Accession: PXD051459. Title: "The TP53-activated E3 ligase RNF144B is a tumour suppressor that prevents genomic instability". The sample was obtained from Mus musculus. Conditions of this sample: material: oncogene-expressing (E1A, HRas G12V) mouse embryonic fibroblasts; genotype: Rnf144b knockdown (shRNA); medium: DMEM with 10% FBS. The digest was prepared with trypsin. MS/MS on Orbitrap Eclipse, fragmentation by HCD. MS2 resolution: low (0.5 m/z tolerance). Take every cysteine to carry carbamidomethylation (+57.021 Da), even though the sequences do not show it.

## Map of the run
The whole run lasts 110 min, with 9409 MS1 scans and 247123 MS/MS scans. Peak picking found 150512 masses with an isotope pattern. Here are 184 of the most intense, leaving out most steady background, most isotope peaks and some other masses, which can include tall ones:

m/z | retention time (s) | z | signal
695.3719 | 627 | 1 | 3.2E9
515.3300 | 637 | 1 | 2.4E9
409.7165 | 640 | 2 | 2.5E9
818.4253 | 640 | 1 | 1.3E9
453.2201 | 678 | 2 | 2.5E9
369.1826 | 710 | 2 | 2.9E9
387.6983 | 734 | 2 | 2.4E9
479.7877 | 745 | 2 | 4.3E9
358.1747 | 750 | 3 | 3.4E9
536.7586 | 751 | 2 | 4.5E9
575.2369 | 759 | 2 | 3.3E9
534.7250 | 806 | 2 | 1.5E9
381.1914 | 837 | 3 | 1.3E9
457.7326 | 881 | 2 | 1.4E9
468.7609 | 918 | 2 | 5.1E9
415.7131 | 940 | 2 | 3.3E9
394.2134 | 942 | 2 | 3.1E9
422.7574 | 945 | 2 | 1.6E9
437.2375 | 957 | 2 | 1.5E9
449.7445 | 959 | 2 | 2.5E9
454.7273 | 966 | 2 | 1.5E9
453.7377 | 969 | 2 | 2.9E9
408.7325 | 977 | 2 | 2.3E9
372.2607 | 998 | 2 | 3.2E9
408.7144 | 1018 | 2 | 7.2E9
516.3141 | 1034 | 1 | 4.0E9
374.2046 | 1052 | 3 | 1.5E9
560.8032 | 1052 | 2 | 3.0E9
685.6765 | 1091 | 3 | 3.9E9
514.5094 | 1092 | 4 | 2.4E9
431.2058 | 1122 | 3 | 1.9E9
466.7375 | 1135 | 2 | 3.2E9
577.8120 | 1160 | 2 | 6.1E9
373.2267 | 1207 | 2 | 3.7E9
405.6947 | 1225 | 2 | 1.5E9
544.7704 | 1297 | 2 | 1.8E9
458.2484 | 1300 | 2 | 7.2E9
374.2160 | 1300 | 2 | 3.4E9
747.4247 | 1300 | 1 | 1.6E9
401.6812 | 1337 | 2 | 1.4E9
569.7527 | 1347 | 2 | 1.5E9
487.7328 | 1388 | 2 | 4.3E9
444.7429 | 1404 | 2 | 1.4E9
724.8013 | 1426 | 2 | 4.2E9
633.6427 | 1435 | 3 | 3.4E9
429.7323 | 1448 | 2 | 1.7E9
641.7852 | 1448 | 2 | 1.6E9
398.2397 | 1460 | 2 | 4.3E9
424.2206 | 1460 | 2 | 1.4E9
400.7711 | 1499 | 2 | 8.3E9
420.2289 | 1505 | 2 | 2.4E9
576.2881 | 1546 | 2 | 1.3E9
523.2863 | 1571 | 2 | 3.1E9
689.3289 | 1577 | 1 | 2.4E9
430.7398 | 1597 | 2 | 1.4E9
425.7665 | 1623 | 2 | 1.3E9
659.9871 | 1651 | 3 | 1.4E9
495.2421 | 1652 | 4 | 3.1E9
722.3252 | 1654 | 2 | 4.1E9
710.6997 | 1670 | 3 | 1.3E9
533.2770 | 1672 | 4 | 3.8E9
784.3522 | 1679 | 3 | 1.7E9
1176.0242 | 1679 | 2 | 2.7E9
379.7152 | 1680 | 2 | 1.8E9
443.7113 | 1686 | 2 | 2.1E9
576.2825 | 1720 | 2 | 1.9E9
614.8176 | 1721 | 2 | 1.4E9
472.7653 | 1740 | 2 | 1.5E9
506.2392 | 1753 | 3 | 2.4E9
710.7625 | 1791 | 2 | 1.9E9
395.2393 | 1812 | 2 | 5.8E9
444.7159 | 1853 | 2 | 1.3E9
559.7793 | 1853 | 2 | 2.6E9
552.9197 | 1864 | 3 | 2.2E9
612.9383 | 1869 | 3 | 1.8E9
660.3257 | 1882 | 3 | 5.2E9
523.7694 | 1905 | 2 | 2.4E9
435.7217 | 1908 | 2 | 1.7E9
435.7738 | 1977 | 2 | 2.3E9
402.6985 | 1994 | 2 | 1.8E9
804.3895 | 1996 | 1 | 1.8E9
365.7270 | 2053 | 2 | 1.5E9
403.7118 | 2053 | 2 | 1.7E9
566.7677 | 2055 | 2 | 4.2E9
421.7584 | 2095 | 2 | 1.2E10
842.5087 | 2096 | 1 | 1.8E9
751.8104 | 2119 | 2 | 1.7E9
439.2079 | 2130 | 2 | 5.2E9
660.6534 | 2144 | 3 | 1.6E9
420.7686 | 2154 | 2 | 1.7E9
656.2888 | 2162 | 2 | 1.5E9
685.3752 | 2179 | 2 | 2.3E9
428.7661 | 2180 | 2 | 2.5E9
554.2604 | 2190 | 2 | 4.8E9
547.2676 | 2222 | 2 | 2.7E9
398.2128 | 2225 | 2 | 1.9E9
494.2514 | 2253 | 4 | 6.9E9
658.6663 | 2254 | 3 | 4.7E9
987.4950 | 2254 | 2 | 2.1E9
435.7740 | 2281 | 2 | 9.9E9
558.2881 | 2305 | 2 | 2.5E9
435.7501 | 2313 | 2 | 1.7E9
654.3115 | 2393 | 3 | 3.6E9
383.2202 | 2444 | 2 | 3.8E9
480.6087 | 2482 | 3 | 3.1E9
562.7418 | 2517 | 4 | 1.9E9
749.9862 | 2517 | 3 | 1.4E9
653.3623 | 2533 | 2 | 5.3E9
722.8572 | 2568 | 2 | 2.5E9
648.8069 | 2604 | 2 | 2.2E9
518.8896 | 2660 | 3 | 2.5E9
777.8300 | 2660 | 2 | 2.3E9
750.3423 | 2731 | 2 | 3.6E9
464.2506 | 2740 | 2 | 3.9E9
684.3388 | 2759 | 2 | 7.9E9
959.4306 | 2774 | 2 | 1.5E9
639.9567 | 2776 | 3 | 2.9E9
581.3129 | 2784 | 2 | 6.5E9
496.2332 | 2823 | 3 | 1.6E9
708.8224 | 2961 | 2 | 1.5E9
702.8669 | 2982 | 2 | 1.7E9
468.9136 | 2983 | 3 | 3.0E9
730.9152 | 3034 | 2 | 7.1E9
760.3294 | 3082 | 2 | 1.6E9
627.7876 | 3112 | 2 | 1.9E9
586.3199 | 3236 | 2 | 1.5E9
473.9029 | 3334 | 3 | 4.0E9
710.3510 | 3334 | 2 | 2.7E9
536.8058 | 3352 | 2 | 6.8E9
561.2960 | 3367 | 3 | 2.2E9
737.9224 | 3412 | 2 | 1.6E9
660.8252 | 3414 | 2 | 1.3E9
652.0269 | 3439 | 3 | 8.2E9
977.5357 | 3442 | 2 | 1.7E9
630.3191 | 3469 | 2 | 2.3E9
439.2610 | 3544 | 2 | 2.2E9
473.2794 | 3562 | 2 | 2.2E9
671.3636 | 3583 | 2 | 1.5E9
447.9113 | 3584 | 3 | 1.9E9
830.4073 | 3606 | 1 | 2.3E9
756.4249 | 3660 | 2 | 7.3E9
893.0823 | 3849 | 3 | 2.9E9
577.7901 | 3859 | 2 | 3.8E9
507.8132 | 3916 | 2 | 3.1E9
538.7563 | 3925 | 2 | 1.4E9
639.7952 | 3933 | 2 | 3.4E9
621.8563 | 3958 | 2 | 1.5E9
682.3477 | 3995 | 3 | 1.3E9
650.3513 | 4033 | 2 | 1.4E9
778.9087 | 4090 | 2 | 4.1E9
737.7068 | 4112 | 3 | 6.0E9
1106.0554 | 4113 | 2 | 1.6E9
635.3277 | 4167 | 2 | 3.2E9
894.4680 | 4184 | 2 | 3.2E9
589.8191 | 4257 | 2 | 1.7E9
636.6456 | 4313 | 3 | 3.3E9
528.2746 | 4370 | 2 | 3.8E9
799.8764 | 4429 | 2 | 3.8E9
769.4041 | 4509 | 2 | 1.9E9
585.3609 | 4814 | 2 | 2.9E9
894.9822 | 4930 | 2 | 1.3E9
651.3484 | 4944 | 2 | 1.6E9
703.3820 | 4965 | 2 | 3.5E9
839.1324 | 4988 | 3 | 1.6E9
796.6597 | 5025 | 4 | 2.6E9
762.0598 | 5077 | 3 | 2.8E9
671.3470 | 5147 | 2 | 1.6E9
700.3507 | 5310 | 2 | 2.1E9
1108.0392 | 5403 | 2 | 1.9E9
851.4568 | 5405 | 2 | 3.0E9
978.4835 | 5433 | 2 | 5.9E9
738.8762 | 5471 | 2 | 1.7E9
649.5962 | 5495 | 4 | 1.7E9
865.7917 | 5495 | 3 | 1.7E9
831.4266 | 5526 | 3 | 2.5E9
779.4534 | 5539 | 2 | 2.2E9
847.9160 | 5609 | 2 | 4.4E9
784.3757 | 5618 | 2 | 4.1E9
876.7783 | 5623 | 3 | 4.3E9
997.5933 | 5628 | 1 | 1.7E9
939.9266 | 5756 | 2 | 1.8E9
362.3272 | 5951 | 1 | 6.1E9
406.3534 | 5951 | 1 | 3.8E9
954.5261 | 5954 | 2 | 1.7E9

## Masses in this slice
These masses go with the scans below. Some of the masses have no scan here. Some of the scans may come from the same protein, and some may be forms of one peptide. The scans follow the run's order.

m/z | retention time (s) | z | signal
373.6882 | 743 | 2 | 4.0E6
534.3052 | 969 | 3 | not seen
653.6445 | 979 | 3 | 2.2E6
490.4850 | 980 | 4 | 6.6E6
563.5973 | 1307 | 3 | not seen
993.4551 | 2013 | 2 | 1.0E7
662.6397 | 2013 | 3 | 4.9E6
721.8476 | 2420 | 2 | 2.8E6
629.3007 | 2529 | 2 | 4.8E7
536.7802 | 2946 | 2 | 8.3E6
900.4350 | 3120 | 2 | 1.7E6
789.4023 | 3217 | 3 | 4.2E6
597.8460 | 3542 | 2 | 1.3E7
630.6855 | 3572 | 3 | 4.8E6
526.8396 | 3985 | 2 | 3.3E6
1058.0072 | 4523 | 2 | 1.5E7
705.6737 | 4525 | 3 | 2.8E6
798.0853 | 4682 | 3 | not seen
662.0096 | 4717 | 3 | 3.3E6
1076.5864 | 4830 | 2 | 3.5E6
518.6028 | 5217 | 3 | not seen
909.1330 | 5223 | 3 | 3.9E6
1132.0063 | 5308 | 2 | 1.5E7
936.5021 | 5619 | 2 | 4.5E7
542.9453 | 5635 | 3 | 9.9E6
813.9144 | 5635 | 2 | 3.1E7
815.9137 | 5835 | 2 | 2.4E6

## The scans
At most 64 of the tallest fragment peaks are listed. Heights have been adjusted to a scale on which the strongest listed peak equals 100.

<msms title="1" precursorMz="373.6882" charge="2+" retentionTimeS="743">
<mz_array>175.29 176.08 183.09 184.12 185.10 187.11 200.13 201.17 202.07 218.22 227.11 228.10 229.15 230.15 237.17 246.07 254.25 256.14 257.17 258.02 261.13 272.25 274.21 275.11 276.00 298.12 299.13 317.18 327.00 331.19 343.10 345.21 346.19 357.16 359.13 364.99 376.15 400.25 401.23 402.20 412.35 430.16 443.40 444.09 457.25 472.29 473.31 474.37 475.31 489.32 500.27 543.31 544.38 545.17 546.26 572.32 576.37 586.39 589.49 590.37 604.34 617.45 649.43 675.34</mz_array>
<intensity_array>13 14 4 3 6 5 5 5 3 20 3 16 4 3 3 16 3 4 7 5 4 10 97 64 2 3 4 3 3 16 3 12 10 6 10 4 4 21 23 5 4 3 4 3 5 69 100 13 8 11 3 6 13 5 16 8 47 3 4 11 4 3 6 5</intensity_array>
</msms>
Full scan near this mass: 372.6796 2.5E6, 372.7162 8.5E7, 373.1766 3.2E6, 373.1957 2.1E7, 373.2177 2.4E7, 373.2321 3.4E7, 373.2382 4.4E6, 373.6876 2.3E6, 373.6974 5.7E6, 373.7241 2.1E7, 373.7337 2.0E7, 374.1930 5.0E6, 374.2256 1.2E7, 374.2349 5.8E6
Candidates, best first:
  AEAEAQK	secure, 98%
From: RNA-binding Raly-like protein (Ralyl, Q8BTF8)
Fragment ions:
183.09	b(2)-H2O+
201.17	b(2)+
254.25	b(3)-H2O+
257.17	y(2)-H2O+
272.25	b(3)+
401.23	b(4)+
402.20	b(4)+ isotope
457.25	y(4)-H2O+
472.29	b(5)+
546.26	y(5)+
572.32	a(6)+
675.34	y(6)+

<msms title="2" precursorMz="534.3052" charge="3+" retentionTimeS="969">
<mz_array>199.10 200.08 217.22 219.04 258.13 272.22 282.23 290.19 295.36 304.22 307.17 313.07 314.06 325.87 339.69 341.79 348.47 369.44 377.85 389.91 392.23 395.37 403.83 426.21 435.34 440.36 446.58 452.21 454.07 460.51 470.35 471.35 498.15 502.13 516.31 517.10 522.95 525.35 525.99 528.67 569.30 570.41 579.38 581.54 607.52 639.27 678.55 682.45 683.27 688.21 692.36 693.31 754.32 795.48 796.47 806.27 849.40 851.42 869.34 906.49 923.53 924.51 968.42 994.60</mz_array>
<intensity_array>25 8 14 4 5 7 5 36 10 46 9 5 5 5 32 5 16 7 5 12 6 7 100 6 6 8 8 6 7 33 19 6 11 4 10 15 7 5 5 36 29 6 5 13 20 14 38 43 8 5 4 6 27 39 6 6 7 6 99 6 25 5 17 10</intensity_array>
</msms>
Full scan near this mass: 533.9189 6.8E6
Candidates, best first:
  RIVTHAQLLEQHR	secure, 99%
From: Multifunctional protein CAD (Cad, B2RQC6)
Fragment ions:
304.22	b(5)++
339.69	b(6)++
341.79	y(5)++
369.44	b(3)+
403.83	b(7)++
440.36	y(3)+
460.51	b(8)++
470.35	b(4)+
471.35	b(4)+ isotope
498.15	y(8)++
517.10	b(9)++
528.67	precursor-H2O+++
569.30	y(4)+
570.41	y(4)+ isotope
579.38	a(5)+
581.54	b(10)++
607.52	b(5)+
678.55	b(6)+
682.45	y(5)+
683.27	y(5)+ isotope
795.48	y(6)+
796.47	y(6)+ isotope
906.49	y(7)-NH3+
923.53	y(7)+
924.51	y(7)+ isotope
994.60	y(8)+

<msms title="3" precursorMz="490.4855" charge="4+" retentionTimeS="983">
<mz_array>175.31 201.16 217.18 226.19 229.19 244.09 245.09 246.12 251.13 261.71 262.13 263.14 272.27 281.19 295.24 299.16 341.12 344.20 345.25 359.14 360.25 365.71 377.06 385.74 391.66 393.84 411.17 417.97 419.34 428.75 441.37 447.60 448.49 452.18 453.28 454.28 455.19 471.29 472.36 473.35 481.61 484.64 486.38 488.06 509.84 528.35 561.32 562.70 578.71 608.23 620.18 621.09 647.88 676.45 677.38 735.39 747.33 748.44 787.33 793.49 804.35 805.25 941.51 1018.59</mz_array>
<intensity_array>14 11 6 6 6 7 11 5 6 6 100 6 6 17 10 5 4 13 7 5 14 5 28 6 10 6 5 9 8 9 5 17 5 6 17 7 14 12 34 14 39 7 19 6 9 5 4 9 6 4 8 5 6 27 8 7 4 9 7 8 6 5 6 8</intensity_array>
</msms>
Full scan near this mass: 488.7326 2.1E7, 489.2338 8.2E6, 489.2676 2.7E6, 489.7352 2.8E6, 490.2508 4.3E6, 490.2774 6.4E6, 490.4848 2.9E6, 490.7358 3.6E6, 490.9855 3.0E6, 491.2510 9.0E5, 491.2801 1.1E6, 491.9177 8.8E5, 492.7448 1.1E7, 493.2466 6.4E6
Candidates, best first:
  HLNSHMNALHQGMQANR	secure, 99%
From: Glucose-6-phosphate 1-dehydrogenase X (G6pdx, Q00612)
Fragment ions:
175.31	y(1)+
251.13	b(2)+
272.27	y(2)-NH3+
295.24	b(5)++
360.25	y(3)+
417.97	b(7)++
428.75	b(11)+++
452.18	b(4)+
453.28	b(8)++
471.29	y(8)++ or y(4)-NH3+
486.38	precursor-H2O++++
509.84	b(9)++
676.45	y(6)+
677.38	y(6)+ isotope
804.35	y(7)+
941.51	y(8)+
1018.59	b(9)+

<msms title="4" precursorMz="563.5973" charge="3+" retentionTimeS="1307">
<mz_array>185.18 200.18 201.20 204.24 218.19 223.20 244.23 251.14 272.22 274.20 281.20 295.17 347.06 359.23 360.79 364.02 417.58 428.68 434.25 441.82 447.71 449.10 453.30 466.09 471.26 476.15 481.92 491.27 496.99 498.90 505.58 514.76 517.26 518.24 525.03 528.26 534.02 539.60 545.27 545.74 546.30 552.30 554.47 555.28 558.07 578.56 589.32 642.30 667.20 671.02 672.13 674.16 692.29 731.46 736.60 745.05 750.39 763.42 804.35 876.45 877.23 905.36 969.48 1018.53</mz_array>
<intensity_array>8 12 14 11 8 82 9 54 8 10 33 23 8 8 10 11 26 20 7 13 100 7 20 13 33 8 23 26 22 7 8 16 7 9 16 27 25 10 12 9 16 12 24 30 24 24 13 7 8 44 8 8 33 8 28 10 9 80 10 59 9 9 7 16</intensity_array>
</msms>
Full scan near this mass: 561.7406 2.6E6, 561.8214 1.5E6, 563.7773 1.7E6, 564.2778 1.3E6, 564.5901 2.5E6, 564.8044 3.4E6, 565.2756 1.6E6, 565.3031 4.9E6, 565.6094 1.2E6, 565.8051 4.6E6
Compared with scan 3, the neutral mass is about 270.14 Da lighter. Recurring here: that scan's b(2)+, b(5)++, b(7)++, b(8)++ and b(9)+.
Candidates, best first:
  HLNSHMNALHQGMQA	secure, 99%
From: Glucose-6-phosphate 1-dehydrogenase X (G6pdx, Q00612)
Fragment ions:
218.19	y(2)+
223.20	a(2)+
251.14	b(2)+
295.17	b(5)++
347.06	b(3)-H2O+
360.79	b(6)++
417.58	b(7)++
428.68	b(11)+++ or y(8)++
434.25	b(4)-H2O+
447.71	b(12)+++
453.30	b(8)++
476.15	y(9)-H2O++
517.26	y(5)-NH3+
534.02	y(5)+ or b(14)+++
578.56	b(10)++
589.32	b(5)+
642.30	b(11)++
671.02	b(12)++ or y(6)+
736.60	b(13)++
905.36	b(8)+
969.48	y(9)+
1018.53	b(9)+

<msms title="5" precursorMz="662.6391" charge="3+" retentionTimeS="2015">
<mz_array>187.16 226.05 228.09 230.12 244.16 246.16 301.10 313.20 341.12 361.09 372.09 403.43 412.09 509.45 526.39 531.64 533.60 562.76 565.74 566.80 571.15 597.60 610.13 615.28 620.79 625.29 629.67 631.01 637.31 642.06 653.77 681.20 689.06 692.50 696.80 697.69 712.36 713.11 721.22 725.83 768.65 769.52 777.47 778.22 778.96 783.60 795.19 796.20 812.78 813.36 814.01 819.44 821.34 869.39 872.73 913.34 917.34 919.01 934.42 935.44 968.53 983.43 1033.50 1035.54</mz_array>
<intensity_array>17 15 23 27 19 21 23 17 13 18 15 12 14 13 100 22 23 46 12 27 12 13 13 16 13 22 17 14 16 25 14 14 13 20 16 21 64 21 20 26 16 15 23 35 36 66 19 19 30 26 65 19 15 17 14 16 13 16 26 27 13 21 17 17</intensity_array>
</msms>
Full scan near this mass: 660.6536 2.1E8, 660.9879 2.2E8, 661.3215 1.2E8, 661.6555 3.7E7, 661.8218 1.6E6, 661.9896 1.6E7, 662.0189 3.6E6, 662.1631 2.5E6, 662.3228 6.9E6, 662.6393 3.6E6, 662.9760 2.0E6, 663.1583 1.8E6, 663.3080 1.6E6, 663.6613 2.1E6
Candidates, best first:
  SEGEGEAATADGGAASVPGAGPK	probable, 90%
From: BRISC and BRCA1-A complex member 1 (Babam1, Q3UI43)
Fragment ions:
244.16	y(2)+
246.16	a(3)+
301.10	y(3)+
372.09	y(4)+
526.39	y(6)+
566.80	b(13)++
571.15	b(6)-H2O+
625.29	y(7)+
681.20	b(16)++
712.36	y(8)+
778.96	b(18)++
783.60	y(9)+
968.53	y(12)+

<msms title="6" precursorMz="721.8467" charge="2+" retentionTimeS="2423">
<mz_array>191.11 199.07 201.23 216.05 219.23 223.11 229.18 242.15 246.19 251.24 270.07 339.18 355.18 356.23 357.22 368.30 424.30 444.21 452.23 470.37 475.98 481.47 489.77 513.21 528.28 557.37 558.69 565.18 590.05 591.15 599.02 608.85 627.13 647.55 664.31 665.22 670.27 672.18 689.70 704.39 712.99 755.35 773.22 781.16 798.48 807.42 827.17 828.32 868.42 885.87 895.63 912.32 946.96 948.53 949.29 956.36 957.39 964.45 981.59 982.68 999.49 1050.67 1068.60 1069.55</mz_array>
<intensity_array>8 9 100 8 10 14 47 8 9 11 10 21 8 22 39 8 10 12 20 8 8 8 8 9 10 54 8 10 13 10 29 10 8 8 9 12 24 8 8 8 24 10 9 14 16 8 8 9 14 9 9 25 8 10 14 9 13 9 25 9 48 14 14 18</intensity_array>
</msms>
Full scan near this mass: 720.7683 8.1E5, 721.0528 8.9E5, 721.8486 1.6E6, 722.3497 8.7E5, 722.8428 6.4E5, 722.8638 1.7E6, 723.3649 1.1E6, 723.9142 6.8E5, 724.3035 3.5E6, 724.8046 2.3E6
Candidates, best first:
  DLQSSNQLSNHIS	secure, 99%
From: Glucose-6-phosphate 1-dehydrogenase X (G6pdx, Q00612) (or a close relative)
Fragment ions:
201.23	a(2)+
219.23	y(2)+
229.18	b(2)+
339.18	b(3)-H2O+
356.23	y(3)+
357.22	b(3)+
444.21	b(4)+
452.23	y(4)-H2O+
470.37	y(4)+
513.21	b(5)-H2O+
557.37	y(5)+
670.27	y(6)+
712.99	precursor-H2O++
755.35	b(7)-H2O+
798.48	y(7)+
868.42	b(8)-H2O+
999.49	y(9)+
1069.55	b(10)-H2O+ or y(10)-NH3+

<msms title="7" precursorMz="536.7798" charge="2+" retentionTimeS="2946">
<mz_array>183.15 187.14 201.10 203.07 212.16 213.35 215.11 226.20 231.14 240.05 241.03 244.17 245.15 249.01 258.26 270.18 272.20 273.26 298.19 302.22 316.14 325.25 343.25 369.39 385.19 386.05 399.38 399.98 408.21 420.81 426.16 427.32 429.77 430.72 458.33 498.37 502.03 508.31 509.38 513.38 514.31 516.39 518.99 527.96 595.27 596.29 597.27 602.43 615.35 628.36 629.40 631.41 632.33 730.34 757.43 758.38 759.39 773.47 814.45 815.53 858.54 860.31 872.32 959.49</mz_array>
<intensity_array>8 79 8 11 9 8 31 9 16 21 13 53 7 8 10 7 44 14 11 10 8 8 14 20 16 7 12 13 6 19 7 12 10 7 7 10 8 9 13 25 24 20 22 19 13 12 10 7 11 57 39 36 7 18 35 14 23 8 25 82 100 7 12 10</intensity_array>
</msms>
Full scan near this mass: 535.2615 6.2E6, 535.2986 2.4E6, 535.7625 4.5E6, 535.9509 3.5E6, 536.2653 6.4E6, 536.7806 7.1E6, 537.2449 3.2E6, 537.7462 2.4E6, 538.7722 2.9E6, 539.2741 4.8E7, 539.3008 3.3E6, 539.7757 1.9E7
Candidates, best first:
  DVTEGIDVPK	secure, 99%
From: Integrator complex subunit 12 (Ints12, Q9D168)
Fragment ions:
187.14	a(2)+
215.11	b(2)+
226.20	y(2)-H2O+
244.17	y(2)+
298.19	b(3)-H2O+
316.14	b(3)+
325.25	y(3)-H2O+
343.25	y(3)+
429.77	y(8)++
458.33	y(4)+
527.96	precursor-H2O++
615.35	b(6)+
628.36	y(6)+
730.34	b(7)+
757.43	y(7)+
758.38	y(7)+ isotope
858.54	y(8)+

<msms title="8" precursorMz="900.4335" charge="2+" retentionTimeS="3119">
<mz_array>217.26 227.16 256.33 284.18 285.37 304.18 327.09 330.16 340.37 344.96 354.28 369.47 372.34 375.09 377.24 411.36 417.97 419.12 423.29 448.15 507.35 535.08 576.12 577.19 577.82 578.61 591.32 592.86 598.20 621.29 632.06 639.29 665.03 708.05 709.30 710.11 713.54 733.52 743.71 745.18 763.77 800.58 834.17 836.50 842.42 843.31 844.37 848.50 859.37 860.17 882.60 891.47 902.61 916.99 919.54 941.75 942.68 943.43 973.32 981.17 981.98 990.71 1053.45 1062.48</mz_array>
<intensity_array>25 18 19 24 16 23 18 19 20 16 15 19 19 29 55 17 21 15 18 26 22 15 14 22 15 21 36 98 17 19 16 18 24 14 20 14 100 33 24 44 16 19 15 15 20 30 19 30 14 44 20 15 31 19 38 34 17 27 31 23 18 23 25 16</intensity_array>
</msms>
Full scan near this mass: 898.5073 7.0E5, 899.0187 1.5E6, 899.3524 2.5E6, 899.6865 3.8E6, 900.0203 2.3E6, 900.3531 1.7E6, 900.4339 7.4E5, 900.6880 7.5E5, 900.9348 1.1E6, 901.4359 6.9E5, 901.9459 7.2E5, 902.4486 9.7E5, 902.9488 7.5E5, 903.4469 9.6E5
Candidates, best first:
  ASDTPSGPPAADTVGVAMR	secure, 99%
From: RNA polymerase II-associated protein 1 (Rpap1, Q80TE0)
Fragment ions:
375.09	b(4)+
377.24	y(3)+
592.86	y(12)++
598.20	b(7)-H2O+
665.03	y(14)++
713.54	b(8)+ or y(15)++
733.52	y(7)+
848.50	y(8)+
891.47	precursor-H2O++
919.54	y(9)+
990.71	y(10)+

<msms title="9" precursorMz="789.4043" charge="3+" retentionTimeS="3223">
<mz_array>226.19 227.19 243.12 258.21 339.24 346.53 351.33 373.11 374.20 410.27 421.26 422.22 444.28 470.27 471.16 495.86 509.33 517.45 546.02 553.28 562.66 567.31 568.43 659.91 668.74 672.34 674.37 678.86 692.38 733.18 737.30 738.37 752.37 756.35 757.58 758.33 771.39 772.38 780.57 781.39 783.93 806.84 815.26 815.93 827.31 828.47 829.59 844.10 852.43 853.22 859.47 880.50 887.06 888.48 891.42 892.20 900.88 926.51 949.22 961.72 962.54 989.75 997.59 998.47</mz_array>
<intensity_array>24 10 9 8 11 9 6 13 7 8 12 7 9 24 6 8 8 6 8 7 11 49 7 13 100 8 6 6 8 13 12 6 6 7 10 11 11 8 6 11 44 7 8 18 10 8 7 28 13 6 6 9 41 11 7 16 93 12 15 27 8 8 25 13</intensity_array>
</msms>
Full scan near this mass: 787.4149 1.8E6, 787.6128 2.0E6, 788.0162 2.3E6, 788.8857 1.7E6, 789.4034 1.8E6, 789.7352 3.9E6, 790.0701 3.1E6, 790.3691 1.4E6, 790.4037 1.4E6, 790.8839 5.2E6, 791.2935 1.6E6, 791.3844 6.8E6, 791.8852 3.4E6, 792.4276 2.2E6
Candidates, best first:
  RFIQENVFSAANHN[Deamidated]GLPPPEK	probable, 95%
From: Uridine 5'-monophosphate synthase (Umps, P13439)
Fragment ions:
373.11	y(3)+
444.28	b(7)++
470.27	y(4)+
471.16	y(4)+ isotope
567.31	y(5)+
568.43	y(5)+ isotope
674.37	b(5)+
737.30	y(7)+
738.37	y(7)+ isotope
758.33	b(13)++
771.39	b(6)-NH3+
815.26	b(14)++
844.10	b(15)++
852.43	y(8)+
859.47	a(7)+
891.42	b(16)-H2O++
900.88	b(16)++
949.22	b(17)++
997.59	b(18)++

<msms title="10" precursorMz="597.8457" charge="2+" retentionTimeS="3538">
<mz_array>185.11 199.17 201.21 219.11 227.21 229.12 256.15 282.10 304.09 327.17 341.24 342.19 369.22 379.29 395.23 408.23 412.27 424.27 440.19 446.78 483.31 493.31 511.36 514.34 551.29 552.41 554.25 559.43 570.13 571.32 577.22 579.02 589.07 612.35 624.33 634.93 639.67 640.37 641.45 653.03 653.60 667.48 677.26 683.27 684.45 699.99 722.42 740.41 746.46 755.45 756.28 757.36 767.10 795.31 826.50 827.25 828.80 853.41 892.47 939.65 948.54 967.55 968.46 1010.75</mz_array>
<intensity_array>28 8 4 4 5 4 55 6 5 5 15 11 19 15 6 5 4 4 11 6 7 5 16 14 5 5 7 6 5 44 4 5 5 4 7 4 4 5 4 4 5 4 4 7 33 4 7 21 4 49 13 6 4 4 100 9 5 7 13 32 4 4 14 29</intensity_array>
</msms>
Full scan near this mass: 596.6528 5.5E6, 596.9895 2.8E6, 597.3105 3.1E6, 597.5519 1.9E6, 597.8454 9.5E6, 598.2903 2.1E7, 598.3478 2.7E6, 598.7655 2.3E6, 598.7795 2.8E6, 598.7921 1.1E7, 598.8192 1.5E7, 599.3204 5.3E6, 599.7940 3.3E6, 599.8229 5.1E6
Candidates, best first:
  SPAIAALGPIER	secure, 99%
From: Mitochondrial-processing peptidase subunit beta (Pmpcb, Q9CXT8)
Fragment ions:
185.11	b(2)+
256.15	b(3)+
304.09	y(2)+
341.24	a(4)+
369.22	b(4)+
412.27	a(5)+
440.19	b(5)+
483.31	a(6)+
493.31	b(6)-H2O+
511.36	b(6)+
514.34	y(4)+
571.32	y(5)+
624.33	b(7)+
667.48	y(6)-NH3+
684.45	y(6)+
755.45	y(7)+
756.28	y(7)+ isotope
826.50	y(8)+
939.65	y(9)+
1010.75	y(10)+

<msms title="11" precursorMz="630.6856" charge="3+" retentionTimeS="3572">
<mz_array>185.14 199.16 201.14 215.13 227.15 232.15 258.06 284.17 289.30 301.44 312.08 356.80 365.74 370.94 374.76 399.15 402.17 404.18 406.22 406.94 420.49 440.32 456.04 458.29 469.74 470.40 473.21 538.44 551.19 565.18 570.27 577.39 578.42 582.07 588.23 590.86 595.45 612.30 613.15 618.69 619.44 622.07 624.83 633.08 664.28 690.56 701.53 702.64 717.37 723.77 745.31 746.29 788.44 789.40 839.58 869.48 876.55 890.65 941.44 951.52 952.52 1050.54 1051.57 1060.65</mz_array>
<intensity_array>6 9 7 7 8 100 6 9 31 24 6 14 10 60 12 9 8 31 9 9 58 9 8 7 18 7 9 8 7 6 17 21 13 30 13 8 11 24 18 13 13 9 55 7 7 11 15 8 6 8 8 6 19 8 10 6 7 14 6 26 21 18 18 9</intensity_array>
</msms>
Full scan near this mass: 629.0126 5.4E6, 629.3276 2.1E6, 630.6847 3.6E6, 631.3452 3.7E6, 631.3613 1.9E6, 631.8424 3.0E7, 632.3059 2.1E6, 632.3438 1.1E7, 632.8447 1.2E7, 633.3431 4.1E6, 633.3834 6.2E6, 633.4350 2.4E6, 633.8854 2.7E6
Candidates, best first:
  RLGLHYVVYSGLENIR with an M+1 precursor	secure, 98%
From: NmrA-like family domain-containing protein 1 (Nmral1, Q8K2T1)
Fragment ions:
289.30	b(5)++
370.94	b(6)++
402.17	y(3)+
420.49	b(7)++
440.32	b(4)+
469.74	b(8)++
577.39	b(5)+
701.53	y(6)+
702.64	y(6)+ isotope
788.44	y(7)+
789.40	y(7)+ isotope
839.58	b(7)+
951.52	y(8)+
1050.54	y(9)+

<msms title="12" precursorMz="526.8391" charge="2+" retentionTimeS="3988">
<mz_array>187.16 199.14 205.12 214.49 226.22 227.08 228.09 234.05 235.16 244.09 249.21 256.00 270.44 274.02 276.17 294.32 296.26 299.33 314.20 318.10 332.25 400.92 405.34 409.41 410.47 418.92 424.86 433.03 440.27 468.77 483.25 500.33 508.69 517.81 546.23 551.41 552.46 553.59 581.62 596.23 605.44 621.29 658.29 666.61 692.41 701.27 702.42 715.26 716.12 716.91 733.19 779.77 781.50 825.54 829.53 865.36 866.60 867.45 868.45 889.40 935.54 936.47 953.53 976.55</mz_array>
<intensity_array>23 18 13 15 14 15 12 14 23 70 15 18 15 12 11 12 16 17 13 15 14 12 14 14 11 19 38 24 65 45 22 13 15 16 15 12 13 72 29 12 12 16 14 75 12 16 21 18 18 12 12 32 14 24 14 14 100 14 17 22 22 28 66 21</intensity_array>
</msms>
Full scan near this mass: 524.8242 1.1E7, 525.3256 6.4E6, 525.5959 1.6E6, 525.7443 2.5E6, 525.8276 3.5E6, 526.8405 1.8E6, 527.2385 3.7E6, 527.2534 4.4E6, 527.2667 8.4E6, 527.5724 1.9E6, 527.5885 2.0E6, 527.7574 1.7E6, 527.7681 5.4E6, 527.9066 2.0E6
Candidates, best first:
  VSSLLLPVPK	secure, 99%
From: RNA polymerase II-associated protein 1 (Rpap1, Q80TE0)
Fragment ions:
187.16	b(2)+
226.22	y(2)-H2O+
244.09	y(2)+
274.02	b(3)+
440.27	y(4)+
500.33	b(5)+
517.81	precursor-H2O++
553.59	y(5)+
666.61	y(6)+
692.41	b(7)-H2O+
779.77	y(7)+
866.60	y(8)+
867.45	y(8)+ isotope
953.53	y(9)+

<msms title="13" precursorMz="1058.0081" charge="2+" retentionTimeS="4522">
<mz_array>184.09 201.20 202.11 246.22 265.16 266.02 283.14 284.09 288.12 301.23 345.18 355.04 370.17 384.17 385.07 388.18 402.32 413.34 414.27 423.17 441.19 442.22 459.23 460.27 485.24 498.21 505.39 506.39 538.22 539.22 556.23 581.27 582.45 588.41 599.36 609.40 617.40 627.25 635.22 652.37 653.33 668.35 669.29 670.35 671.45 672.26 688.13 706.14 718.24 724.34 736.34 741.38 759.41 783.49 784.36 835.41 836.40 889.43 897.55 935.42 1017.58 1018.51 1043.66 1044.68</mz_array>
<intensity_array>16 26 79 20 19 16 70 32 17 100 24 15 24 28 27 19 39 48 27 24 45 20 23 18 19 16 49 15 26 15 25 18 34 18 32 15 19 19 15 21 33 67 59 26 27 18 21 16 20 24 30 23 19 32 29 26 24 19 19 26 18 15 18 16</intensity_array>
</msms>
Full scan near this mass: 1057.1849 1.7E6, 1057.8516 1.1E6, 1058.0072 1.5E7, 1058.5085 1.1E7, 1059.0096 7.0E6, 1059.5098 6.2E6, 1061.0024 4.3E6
Candidates, best first:
  NSVTGGTAAFEPSLDYCVVK	secure, 99%
From: Multifunctional protein CAD (Cad, B2RQC6)
Fragment ions:
184.09	b(2)-H2O+
202.11	b(2)+
246.22	y(2)+
283.14	b(3)-H2O+
301.23	b(3)+
384.17	b(4)-H2O+
402.32	b(4)+
441.19	b(5)-H2O+
459.23	b(5)+
505.39	y(4)+
506.39	y(4)+ isotope
599.36	b(7)-H2O+
617.40	b(7)+
668.35	y(5)+
671.45	b(8)-NH3+
741.38	b(9)-H2O+
759.41	b(9)+
783.49	y(6)+
889.43	b(10)-NH3+
1017.58	b(11)-H2O+

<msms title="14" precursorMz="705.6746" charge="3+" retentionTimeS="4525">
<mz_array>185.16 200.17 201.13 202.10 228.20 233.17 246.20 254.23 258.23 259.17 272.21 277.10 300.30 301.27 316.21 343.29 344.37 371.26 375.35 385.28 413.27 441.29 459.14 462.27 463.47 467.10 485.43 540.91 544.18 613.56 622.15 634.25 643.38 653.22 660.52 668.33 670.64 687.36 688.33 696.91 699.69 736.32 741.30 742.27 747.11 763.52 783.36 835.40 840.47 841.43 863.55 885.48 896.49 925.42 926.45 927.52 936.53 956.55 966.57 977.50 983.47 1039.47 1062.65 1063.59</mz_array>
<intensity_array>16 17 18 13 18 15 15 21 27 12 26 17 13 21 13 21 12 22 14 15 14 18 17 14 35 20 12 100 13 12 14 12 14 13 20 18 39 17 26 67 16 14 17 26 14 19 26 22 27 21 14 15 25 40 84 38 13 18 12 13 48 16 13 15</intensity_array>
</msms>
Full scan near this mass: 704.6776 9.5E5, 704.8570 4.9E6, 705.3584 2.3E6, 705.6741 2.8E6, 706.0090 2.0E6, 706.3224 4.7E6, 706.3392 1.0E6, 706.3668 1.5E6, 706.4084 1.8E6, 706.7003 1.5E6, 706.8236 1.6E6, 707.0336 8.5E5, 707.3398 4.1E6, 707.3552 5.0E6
Same neutral mass as scan 13, in a different charge state and at about the same time. Recurring here: that scan's b(5)+, y(2)+, y(5)+ and y(6)+.
Candidates, best first:
  NSVTGGTAAFEPSLDYCVVK	secure, 99%
From: Multifunctional protein CAD (Cad, B2RQC6)
Fragment ions:
228.20	y(2)-H2O+
246.20	y(2)+
459.14	b(5)+
540.91	y(9)++
668.33	y(5)+
688.33	b(8)+
699.69	precursor-H2O+++
783.36	y(6)+
896.49	y(7)+
926.45	b(18)-H2O++
983.47	y(8)+

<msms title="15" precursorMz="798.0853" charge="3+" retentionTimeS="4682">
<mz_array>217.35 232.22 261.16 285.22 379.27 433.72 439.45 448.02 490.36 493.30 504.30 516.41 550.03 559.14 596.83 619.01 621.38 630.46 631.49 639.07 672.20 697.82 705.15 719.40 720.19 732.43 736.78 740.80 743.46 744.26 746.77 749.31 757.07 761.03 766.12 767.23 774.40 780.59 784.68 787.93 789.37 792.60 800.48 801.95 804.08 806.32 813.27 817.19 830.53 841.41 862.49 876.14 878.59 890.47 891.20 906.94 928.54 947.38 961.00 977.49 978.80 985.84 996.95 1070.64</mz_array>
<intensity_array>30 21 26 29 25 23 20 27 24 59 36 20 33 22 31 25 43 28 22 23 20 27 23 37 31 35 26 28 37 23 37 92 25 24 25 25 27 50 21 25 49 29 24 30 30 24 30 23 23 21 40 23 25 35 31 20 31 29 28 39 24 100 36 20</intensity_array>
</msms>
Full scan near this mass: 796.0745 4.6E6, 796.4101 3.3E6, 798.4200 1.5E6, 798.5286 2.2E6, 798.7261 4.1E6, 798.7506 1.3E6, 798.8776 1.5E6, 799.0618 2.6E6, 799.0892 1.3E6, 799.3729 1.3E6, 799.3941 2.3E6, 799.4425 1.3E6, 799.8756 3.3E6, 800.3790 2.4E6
Candidates, best first:
  RLFVGGLGQGISETDLQNQFGR	secure, 99%
From: Nucleolar protein 8 (Nol8, Q3UHX0)
Fragment ions:
232.22	y(2)+
379.27	y(3)+
493.30	b(10)++
516.41	b(4)+
550.03	b(11)++
621.38	y(5)+
630.46	b(6)+
743.46	b(7)+
749.31	y(6)+
757.07	b(15)-H2O++
766.12	b(15)++
787.93	y(14)-H2O++
800.48	b(8)+
862.49	y(7)+
928.54	b(9)+
977.49	y(8)+

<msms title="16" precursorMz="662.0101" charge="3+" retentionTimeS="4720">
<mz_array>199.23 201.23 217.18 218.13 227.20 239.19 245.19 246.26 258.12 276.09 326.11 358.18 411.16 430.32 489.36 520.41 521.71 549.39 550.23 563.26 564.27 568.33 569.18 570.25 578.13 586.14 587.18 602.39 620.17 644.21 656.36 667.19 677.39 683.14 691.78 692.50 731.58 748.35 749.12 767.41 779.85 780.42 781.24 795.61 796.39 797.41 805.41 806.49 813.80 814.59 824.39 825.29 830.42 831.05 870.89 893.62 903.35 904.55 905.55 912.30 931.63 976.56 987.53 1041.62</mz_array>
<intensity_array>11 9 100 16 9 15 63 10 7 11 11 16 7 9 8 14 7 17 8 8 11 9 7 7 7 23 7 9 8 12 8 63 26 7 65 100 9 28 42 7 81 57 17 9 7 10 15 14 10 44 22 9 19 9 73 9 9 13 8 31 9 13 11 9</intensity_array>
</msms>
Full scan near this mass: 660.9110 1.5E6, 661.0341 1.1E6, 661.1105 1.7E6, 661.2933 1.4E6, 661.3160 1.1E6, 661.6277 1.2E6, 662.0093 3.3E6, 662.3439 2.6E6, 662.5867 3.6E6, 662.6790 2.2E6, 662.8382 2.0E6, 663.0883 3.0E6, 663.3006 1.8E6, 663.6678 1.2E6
Candidates, best first:
  MIIMLPDEHVELSTVEK	secure, 98%
From: Serpin B6 (Serpinb6, Q60854)
Fragment ions:
217.18	a(2)+
227.20	b(2)-H2O+
245.19	b(2)+
258.12	y(2)-H2O+
276.09	y(2)+
358.18	b(3)+
489.36	b(4)+
521.71	y(9)++
563.26	y(5)+
586.14	y(10)++
602.39	b(5)+
656.36	precursor-H2O+++
691.78	y(12)++
748.35	y(13)++
805.41	y(7)+ or b(14)++
813.80	y(14)++
870.89	y(15)++
904.55	y(8)+
905.55	y(8)+ isotope
1041.62	y(9)+

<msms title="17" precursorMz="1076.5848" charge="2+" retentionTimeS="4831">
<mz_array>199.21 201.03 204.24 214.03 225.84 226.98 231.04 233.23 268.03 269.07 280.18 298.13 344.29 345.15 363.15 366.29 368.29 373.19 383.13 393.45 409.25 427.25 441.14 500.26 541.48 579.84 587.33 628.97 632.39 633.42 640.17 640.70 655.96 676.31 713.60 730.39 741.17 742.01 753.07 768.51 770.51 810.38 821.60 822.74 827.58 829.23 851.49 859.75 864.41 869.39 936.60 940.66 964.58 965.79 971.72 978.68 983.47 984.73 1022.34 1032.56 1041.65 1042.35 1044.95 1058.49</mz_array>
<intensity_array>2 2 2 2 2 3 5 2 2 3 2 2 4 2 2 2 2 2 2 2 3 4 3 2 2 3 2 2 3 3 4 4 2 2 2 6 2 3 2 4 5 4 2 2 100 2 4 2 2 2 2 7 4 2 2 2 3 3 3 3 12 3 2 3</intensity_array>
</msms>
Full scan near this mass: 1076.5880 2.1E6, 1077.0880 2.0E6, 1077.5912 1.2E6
Candidates, best first:
  TELPVTENVQTIPPPYVVR	secure, 99%
From: BRISC and BRCA1-A complex member 1 (Babam1, Q3UI43)
Fragment ions:
231.04	b(2)+
344.29	b(3)+
373.19	y(3)+
441.14	b(4)+
633.42	y(5)+
730.39	y(6)+
770.51	b(7)+
827.58	y(7)+
940.66	y(8)+
983.47	b(9)+
1041.65	y(9)+

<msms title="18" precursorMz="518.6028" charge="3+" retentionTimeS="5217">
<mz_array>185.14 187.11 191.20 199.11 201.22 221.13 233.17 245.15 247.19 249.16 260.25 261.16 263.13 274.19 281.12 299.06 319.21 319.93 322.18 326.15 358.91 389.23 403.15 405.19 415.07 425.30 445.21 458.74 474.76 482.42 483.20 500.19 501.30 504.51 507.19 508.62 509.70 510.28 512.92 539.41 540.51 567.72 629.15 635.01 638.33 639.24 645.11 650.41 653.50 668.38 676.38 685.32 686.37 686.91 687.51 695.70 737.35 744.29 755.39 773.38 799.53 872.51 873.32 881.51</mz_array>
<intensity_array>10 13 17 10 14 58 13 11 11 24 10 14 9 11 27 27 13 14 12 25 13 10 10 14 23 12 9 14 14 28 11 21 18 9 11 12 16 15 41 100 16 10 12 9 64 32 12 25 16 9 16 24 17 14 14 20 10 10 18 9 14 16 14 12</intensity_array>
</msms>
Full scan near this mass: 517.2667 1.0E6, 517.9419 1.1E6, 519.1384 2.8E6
Candidates, best first:
  TFPLDVGSVVGYSGR	secure, 99%
From: Prolyl endopeptidase (Prep, Q9QUR6)
Fragment ions:
221.13	a(2)+
249.16	b(2)+
319.21	y(3)+
458.74	b(9)++
482.42	y(4)+
508.62	b(10)++
512.92	precursor-H2O+++
539.41	y(5)+
540.51	y(5)+ isotope
638.33	y(6)+
639.24	y(6)+ isotope
737.35	y(7)+
881.51	y(9)+

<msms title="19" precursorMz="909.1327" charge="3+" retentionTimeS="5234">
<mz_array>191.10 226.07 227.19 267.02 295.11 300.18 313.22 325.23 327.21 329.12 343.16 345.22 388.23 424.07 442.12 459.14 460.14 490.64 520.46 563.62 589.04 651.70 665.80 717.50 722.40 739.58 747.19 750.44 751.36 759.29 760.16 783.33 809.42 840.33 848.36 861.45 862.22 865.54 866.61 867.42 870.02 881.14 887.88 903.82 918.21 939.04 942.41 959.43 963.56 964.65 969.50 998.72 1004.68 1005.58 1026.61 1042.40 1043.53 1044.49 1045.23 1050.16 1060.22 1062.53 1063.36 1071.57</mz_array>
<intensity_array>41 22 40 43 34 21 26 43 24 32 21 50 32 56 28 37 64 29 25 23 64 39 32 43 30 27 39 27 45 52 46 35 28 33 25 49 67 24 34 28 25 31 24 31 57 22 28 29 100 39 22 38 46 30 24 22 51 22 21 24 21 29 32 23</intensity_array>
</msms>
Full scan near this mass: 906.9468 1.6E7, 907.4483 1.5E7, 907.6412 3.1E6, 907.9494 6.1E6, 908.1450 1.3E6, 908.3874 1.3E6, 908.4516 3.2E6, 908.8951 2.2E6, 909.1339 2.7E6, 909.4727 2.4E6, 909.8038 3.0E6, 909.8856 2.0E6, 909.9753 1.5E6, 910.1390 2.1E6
Candidates, best first:
  STQAAPQVVLNVPETQVTCLEN[Deamidated]GLR	probable, 90%
From: Mitochondrial-processing peptidase subunit beta (Pmpcb, Q9CXT8)
Fragment ions:
327.21	y(3)-H2O+
345.22	y(3)+
388.23	b(4)+
442.12	b(5)-NH3+ or y(4)-H2O+
459.14	b(5)+
460.14	y(4)+
589.04	y(5)+
750.44	y(13)-H2O++
759.29	y(13)++
783.33	b(8)+
862.22	y(7)+
963.56	y(8)+
964.65	y(8)+ isotope
1060.22	b(20)-H2O++
1062.53	y(9)+

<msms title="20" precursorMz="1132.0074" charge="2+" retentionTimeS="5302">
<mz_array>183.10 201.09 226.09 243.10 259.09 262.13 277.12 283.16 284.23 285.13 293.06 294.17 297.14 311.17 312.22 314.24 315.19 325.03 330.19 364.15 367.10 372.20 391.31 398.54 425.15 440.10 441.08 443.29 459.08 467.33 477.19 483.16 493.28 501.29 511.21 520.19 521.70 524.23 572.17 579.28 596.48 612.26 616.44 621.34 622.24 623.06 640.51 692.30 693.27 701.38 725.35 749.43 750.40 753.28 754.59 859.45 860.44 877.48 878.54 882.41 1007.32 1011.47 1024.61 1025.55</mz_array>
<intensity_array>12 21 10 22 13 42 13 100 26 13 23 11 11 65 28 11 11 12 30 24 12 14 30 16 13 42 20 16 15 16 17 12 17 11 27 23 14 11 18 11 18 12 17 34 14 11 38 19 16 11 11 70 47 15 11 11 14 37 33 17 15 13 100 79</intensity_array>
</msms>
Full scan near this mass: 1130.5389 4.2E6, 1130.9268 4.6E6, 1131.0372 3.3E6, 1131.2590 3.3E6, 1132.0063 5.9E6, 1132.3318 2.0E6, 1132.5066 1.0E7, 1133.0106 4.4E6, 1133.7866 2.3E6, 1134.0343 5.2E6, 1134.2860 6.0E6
Candidates, best first:
  FYEAELEELDFQGATEESR	secure, 99%
From: Serpin B6 (Serpinb6, Q60854)
Fragment ions:
262.13	y(2)+
283.16	a(2)+
293.06	b(2)-H2O+
311.17	b(2)+
391.31	y(3)+
440.10	b(3)+
493.28	b(4)-H2O+
511.21	b(4)+
520.19	y(4)+
612.26	a(5)+
621.34	y(5)+
640.51	b(5)+
692.30	y(6)+
725.35	a(6)+
749.43	y(7)+
753.28	b(6)+
859.45	y(8)-H2O+
860.44	y(8)-NH3+
877.48	y(8)+
882.41	b(7)+
1011.47	b(8)+
1024.61	y(9)+
1025.55	y(9)+ isotope

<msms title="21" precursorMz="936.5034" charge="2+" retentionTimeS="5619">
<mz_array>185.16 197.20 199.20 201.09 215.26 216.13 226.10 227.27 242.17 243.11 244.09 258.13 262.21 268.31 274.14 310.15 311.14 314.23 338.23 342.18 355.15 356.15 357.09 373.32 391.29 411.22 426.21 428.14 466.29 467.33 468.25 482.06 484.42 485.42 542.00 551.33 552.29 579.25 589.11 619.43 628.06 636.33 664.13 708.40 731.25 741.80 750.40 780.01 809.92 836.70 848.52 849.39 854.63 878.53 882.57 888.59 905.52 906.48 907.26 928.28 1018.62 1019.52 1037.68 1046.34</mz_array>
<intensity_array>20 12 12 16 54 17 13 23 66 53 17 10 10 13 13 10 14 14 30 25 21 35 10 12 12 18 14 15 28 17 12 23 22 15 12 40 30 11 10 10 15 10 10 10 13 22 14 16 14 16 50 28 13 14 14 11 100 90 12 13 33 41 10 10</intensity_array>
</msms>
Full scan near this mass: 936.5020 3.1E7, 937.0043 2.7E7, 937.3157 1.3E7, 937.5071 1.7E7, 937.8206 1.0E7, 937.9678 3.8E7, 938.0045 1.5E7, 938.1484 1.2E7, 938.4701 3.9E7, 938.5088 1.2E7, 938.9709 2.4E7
Candidates, best first:
  ELLQLADALGPSICMLK	secure, 99%
From: Uridine 5'-monophosphate synthase (Umps, P13439)
Fragment ions:
215.26	a(2)+
242.17	y(2)-H2O+
338.23	b(3)-H2O+
356.15	b(3)+
357.09	b(3)+ isotope
373.32	y(3)-H2O+
391.29	y(3)+
466.29	b(4)-H2O+
484.42	b(4)+
551.33	y(4)+
848.52	y(7)+
849.39	y(7)+ isotope
854.63	b(8)+
905.52	y(8)+
1018.62	y(9)+

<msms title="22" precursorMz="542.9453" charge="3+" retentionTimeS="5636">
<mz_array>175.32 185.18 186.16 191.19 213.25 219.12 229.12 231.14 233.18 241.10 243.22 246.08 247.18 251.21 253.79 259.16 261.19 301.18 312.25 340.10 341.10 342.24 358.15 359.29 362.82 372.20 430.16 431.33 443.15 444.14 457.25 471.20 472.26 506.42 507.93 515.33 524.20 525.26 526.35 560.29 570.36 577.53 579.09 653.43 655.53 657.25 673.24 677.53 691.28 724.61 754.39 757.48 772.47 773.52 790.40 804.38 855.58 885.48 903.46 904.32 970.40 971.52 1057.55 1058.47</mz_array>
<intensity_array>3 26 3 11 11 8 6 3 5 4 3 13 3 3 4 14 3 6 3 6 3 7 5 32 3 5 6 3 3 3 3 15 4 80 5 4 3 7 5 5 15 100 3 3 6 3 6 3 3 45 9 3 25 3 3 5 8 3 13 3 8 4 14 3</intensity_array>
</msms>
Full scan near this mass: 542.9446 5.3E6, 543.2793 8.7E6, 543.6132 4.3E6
Candidates, best first:
  VIEEVSDMFAFIAR	secure, 99%
From: Prolyl endopeptidase (Prep, Q9QUR6)
Fragment ions:
185.18	a(2)+
213.25	b(2)+
246.08	y(2)+
359.29	y(3)+
471.20	b(4)+
472.26	b(4)+ isotope
506.42	y(4)+
570.36	b(5)+
577.53	y(5)+
579.09	y(10)++
657.25	b(6)+
724.61	y(6)+
754.39	b(7)-H2O+
772.47	b(7)+
773.52	b(7)+ isotope
855.58	y(7)+
903.46	b(8)+
904.32	b(8)+ isotope
970.40	y(8)+
971.52	y(8)+ isotope
1057.55	y(9)+
1058.47	y(9)+ isotope

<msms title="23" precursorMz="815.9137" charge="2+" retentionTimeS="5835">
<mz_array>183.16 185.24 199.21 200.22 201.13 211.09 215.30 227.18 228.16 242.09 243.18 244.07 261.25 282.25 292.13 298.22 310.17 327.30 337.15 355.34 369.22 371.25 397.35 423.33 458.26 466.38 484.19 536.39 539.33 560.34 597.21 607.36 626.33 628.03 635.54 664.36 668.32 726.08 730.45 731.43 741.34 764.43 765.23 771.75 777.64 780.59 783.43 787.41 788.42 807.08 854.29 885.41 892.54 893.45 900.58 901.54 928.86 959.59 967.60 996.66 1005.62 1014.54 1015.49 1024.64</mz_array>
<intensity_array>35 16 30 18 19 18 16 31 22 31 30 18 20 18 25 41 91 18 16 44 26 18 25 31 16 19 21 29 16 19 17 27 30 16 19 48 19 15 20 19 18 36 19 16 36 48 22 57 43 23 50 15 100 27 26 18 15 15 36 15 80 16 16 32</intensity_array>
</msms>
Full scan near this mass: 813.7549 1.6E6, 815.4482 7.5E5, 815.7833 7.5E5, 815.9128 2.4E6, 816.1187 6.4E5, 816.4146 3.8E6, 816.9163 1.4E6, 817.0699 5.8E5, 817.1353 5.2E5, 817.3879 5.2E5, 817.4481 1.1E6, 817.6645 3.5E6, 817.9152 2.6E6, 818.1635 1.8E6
Relative to scan 21, this peptide measures about 241.18 Da lighter. Moved by the same mass: scan 21's y(4)+ to 310.17 (y(2)+ here), y(7)+ to 607.36 (y(5)+ here), y(8)+ to 664.36 (y(6)+ here).
Candidates, best first:
  ELLQLADALGPSICM	secure, 99%
From: Uridine 5'-monophosphate synthase (Umps, P13439)
Fragment ions:
215.30	a(2)+
292.13	y(2)-H2O+
310.17	y(2)+
423.33	y(3)+
466.38	b(4)-H2O+
607.36	y(5)+
664.36	y(6)+
783.43	b(7)+
807.08	precursor-H2O++
967.60	b(9)+
996.66	a(10)+
1024.64	b(10)+

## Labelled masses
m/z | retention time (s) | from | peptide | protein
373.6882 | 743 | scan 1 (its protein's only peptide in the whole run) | AEAEAQK | Ralyl (rests on one peptide)
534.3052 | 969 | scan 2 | RIVTHAQLLEQHR | Cad
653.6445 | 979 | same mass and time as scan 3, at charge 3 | HLNSHMNALHQGMQANR | G6pdx
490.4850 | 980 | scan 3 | HLNSHMNALHQGMQANR | G6pdx
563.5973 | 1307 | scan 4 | HLNSHMNALHQGMQA | G6pdx
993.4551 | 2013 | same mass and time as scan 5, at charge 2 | SEGEGEAATADGGAASVPGAGPK | Babam1
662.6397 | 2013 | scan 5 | SEGEGEAATADGGAASVPGAGPK | Babam1
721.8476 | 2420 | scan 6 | DLQSSNQLSNHIS | G6pdx (or a close relative)
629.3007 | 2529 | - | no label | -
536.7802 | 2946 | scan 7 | DVTEGIDVPK | Ints12
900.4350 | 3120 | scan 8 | ASDTPSGPPAADTVGVAMR | Rpap1
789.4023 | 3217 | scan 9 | RFIQENVFSAANHN[Deamidated]GLPPPEK | Umps
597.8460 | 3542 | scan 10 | SPAIAALGPIER | Pmpcb
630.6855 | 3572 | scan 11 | RLGLHYVVYSGLENIR with an M+1 precursor | Nmral1
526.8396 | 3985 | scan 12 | VSSLLLPVPK | Rpap1
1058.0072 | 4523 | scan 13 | NSVTGGTAAFEPSLDYCVVK | Cad
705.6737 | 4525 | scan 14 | NSVTGGTAAFEPSLDYCVVK | Cad
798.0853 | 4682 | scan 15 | RLFVGGLGQGISETDLQNQFGR | Nol8
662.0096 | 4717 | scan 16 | MIIMLPDEHVELSTVEK | Serpinb6
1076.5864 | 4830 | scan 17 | TELPVTENVQTIPPPYVVR | Babam1
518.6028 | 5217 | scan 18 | TFPLDVGSVVGYSGR | Prep
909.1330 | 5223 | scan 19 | STQAAPQVVLNVPETQVTCLEN[Deamidated]GLR | Pmpcb
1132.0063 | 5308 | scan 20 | FYEAELEELDFQGATEESR | Serpinb6
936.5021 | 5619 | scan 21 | ELLQLADALGPSICMLK | Umps
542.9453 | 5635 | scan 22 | VIEEVSDMFAFIAR | Prep
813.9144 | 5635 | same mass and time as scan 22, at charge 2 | VIEEVSDMFAFIAR | Prep
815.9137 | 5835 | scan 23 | ELLQLADALGPSICM | Umps

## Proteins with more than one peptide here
- Scans 2, 13 and 14: 2 peptides of Multifunctional protein CAD (Cad, B2RQC6). These scans cover residues 720-739 and 842-854 of its 2225 residues.
- Scans 3, 4 and 6: 3 peptides of Glucose-6-phosphate 1-dehydrogenase X (G6pdx, Q00612). These scans cover residues 120-136 and 176-188 of its 515 residues. 1 of the peptides could also come from a close relative.
- Scans 5 and 17: 2 peptides of BRISC and BRCA1-A complex member 1 (Babam1, Q3UI43). These scans cover residues 53-75 and 198-216 of its 333 residues.
- Scans 8 and 12: 2 peptides of RNA polymerase II-associated protein 1 (Rpap1, Q80TE0). These scans cover residues 1100-1109 and 1129-1147 of its 1409 residues.
- Scans 9, 21 and 23: 3 peptides of Uridine 5'-monophosphate synthase (Umps, P13439). These scans cover residues 199-219 and 265-281 of its 481 residues.
- Scans 10 and 19: 2 peptides of Mitochondrial-processing peptidase subunit beta (Pmpcb, Q9CXT8). These scans cover residues 44-68 and 462-473 of its 489 residues.
- Scans 16 and 20: 2 peptides of Serpin B6 (Serpinb6, Q60854). These scans cover residues 115-133 and 232-248 of its 378 residues.
- Scans 18 and 22: 2 peptides of Prolyl endopeptidase (Prep, Q9QUR6). These scans cover residues 374-388 and 689-702 of its 710 residues.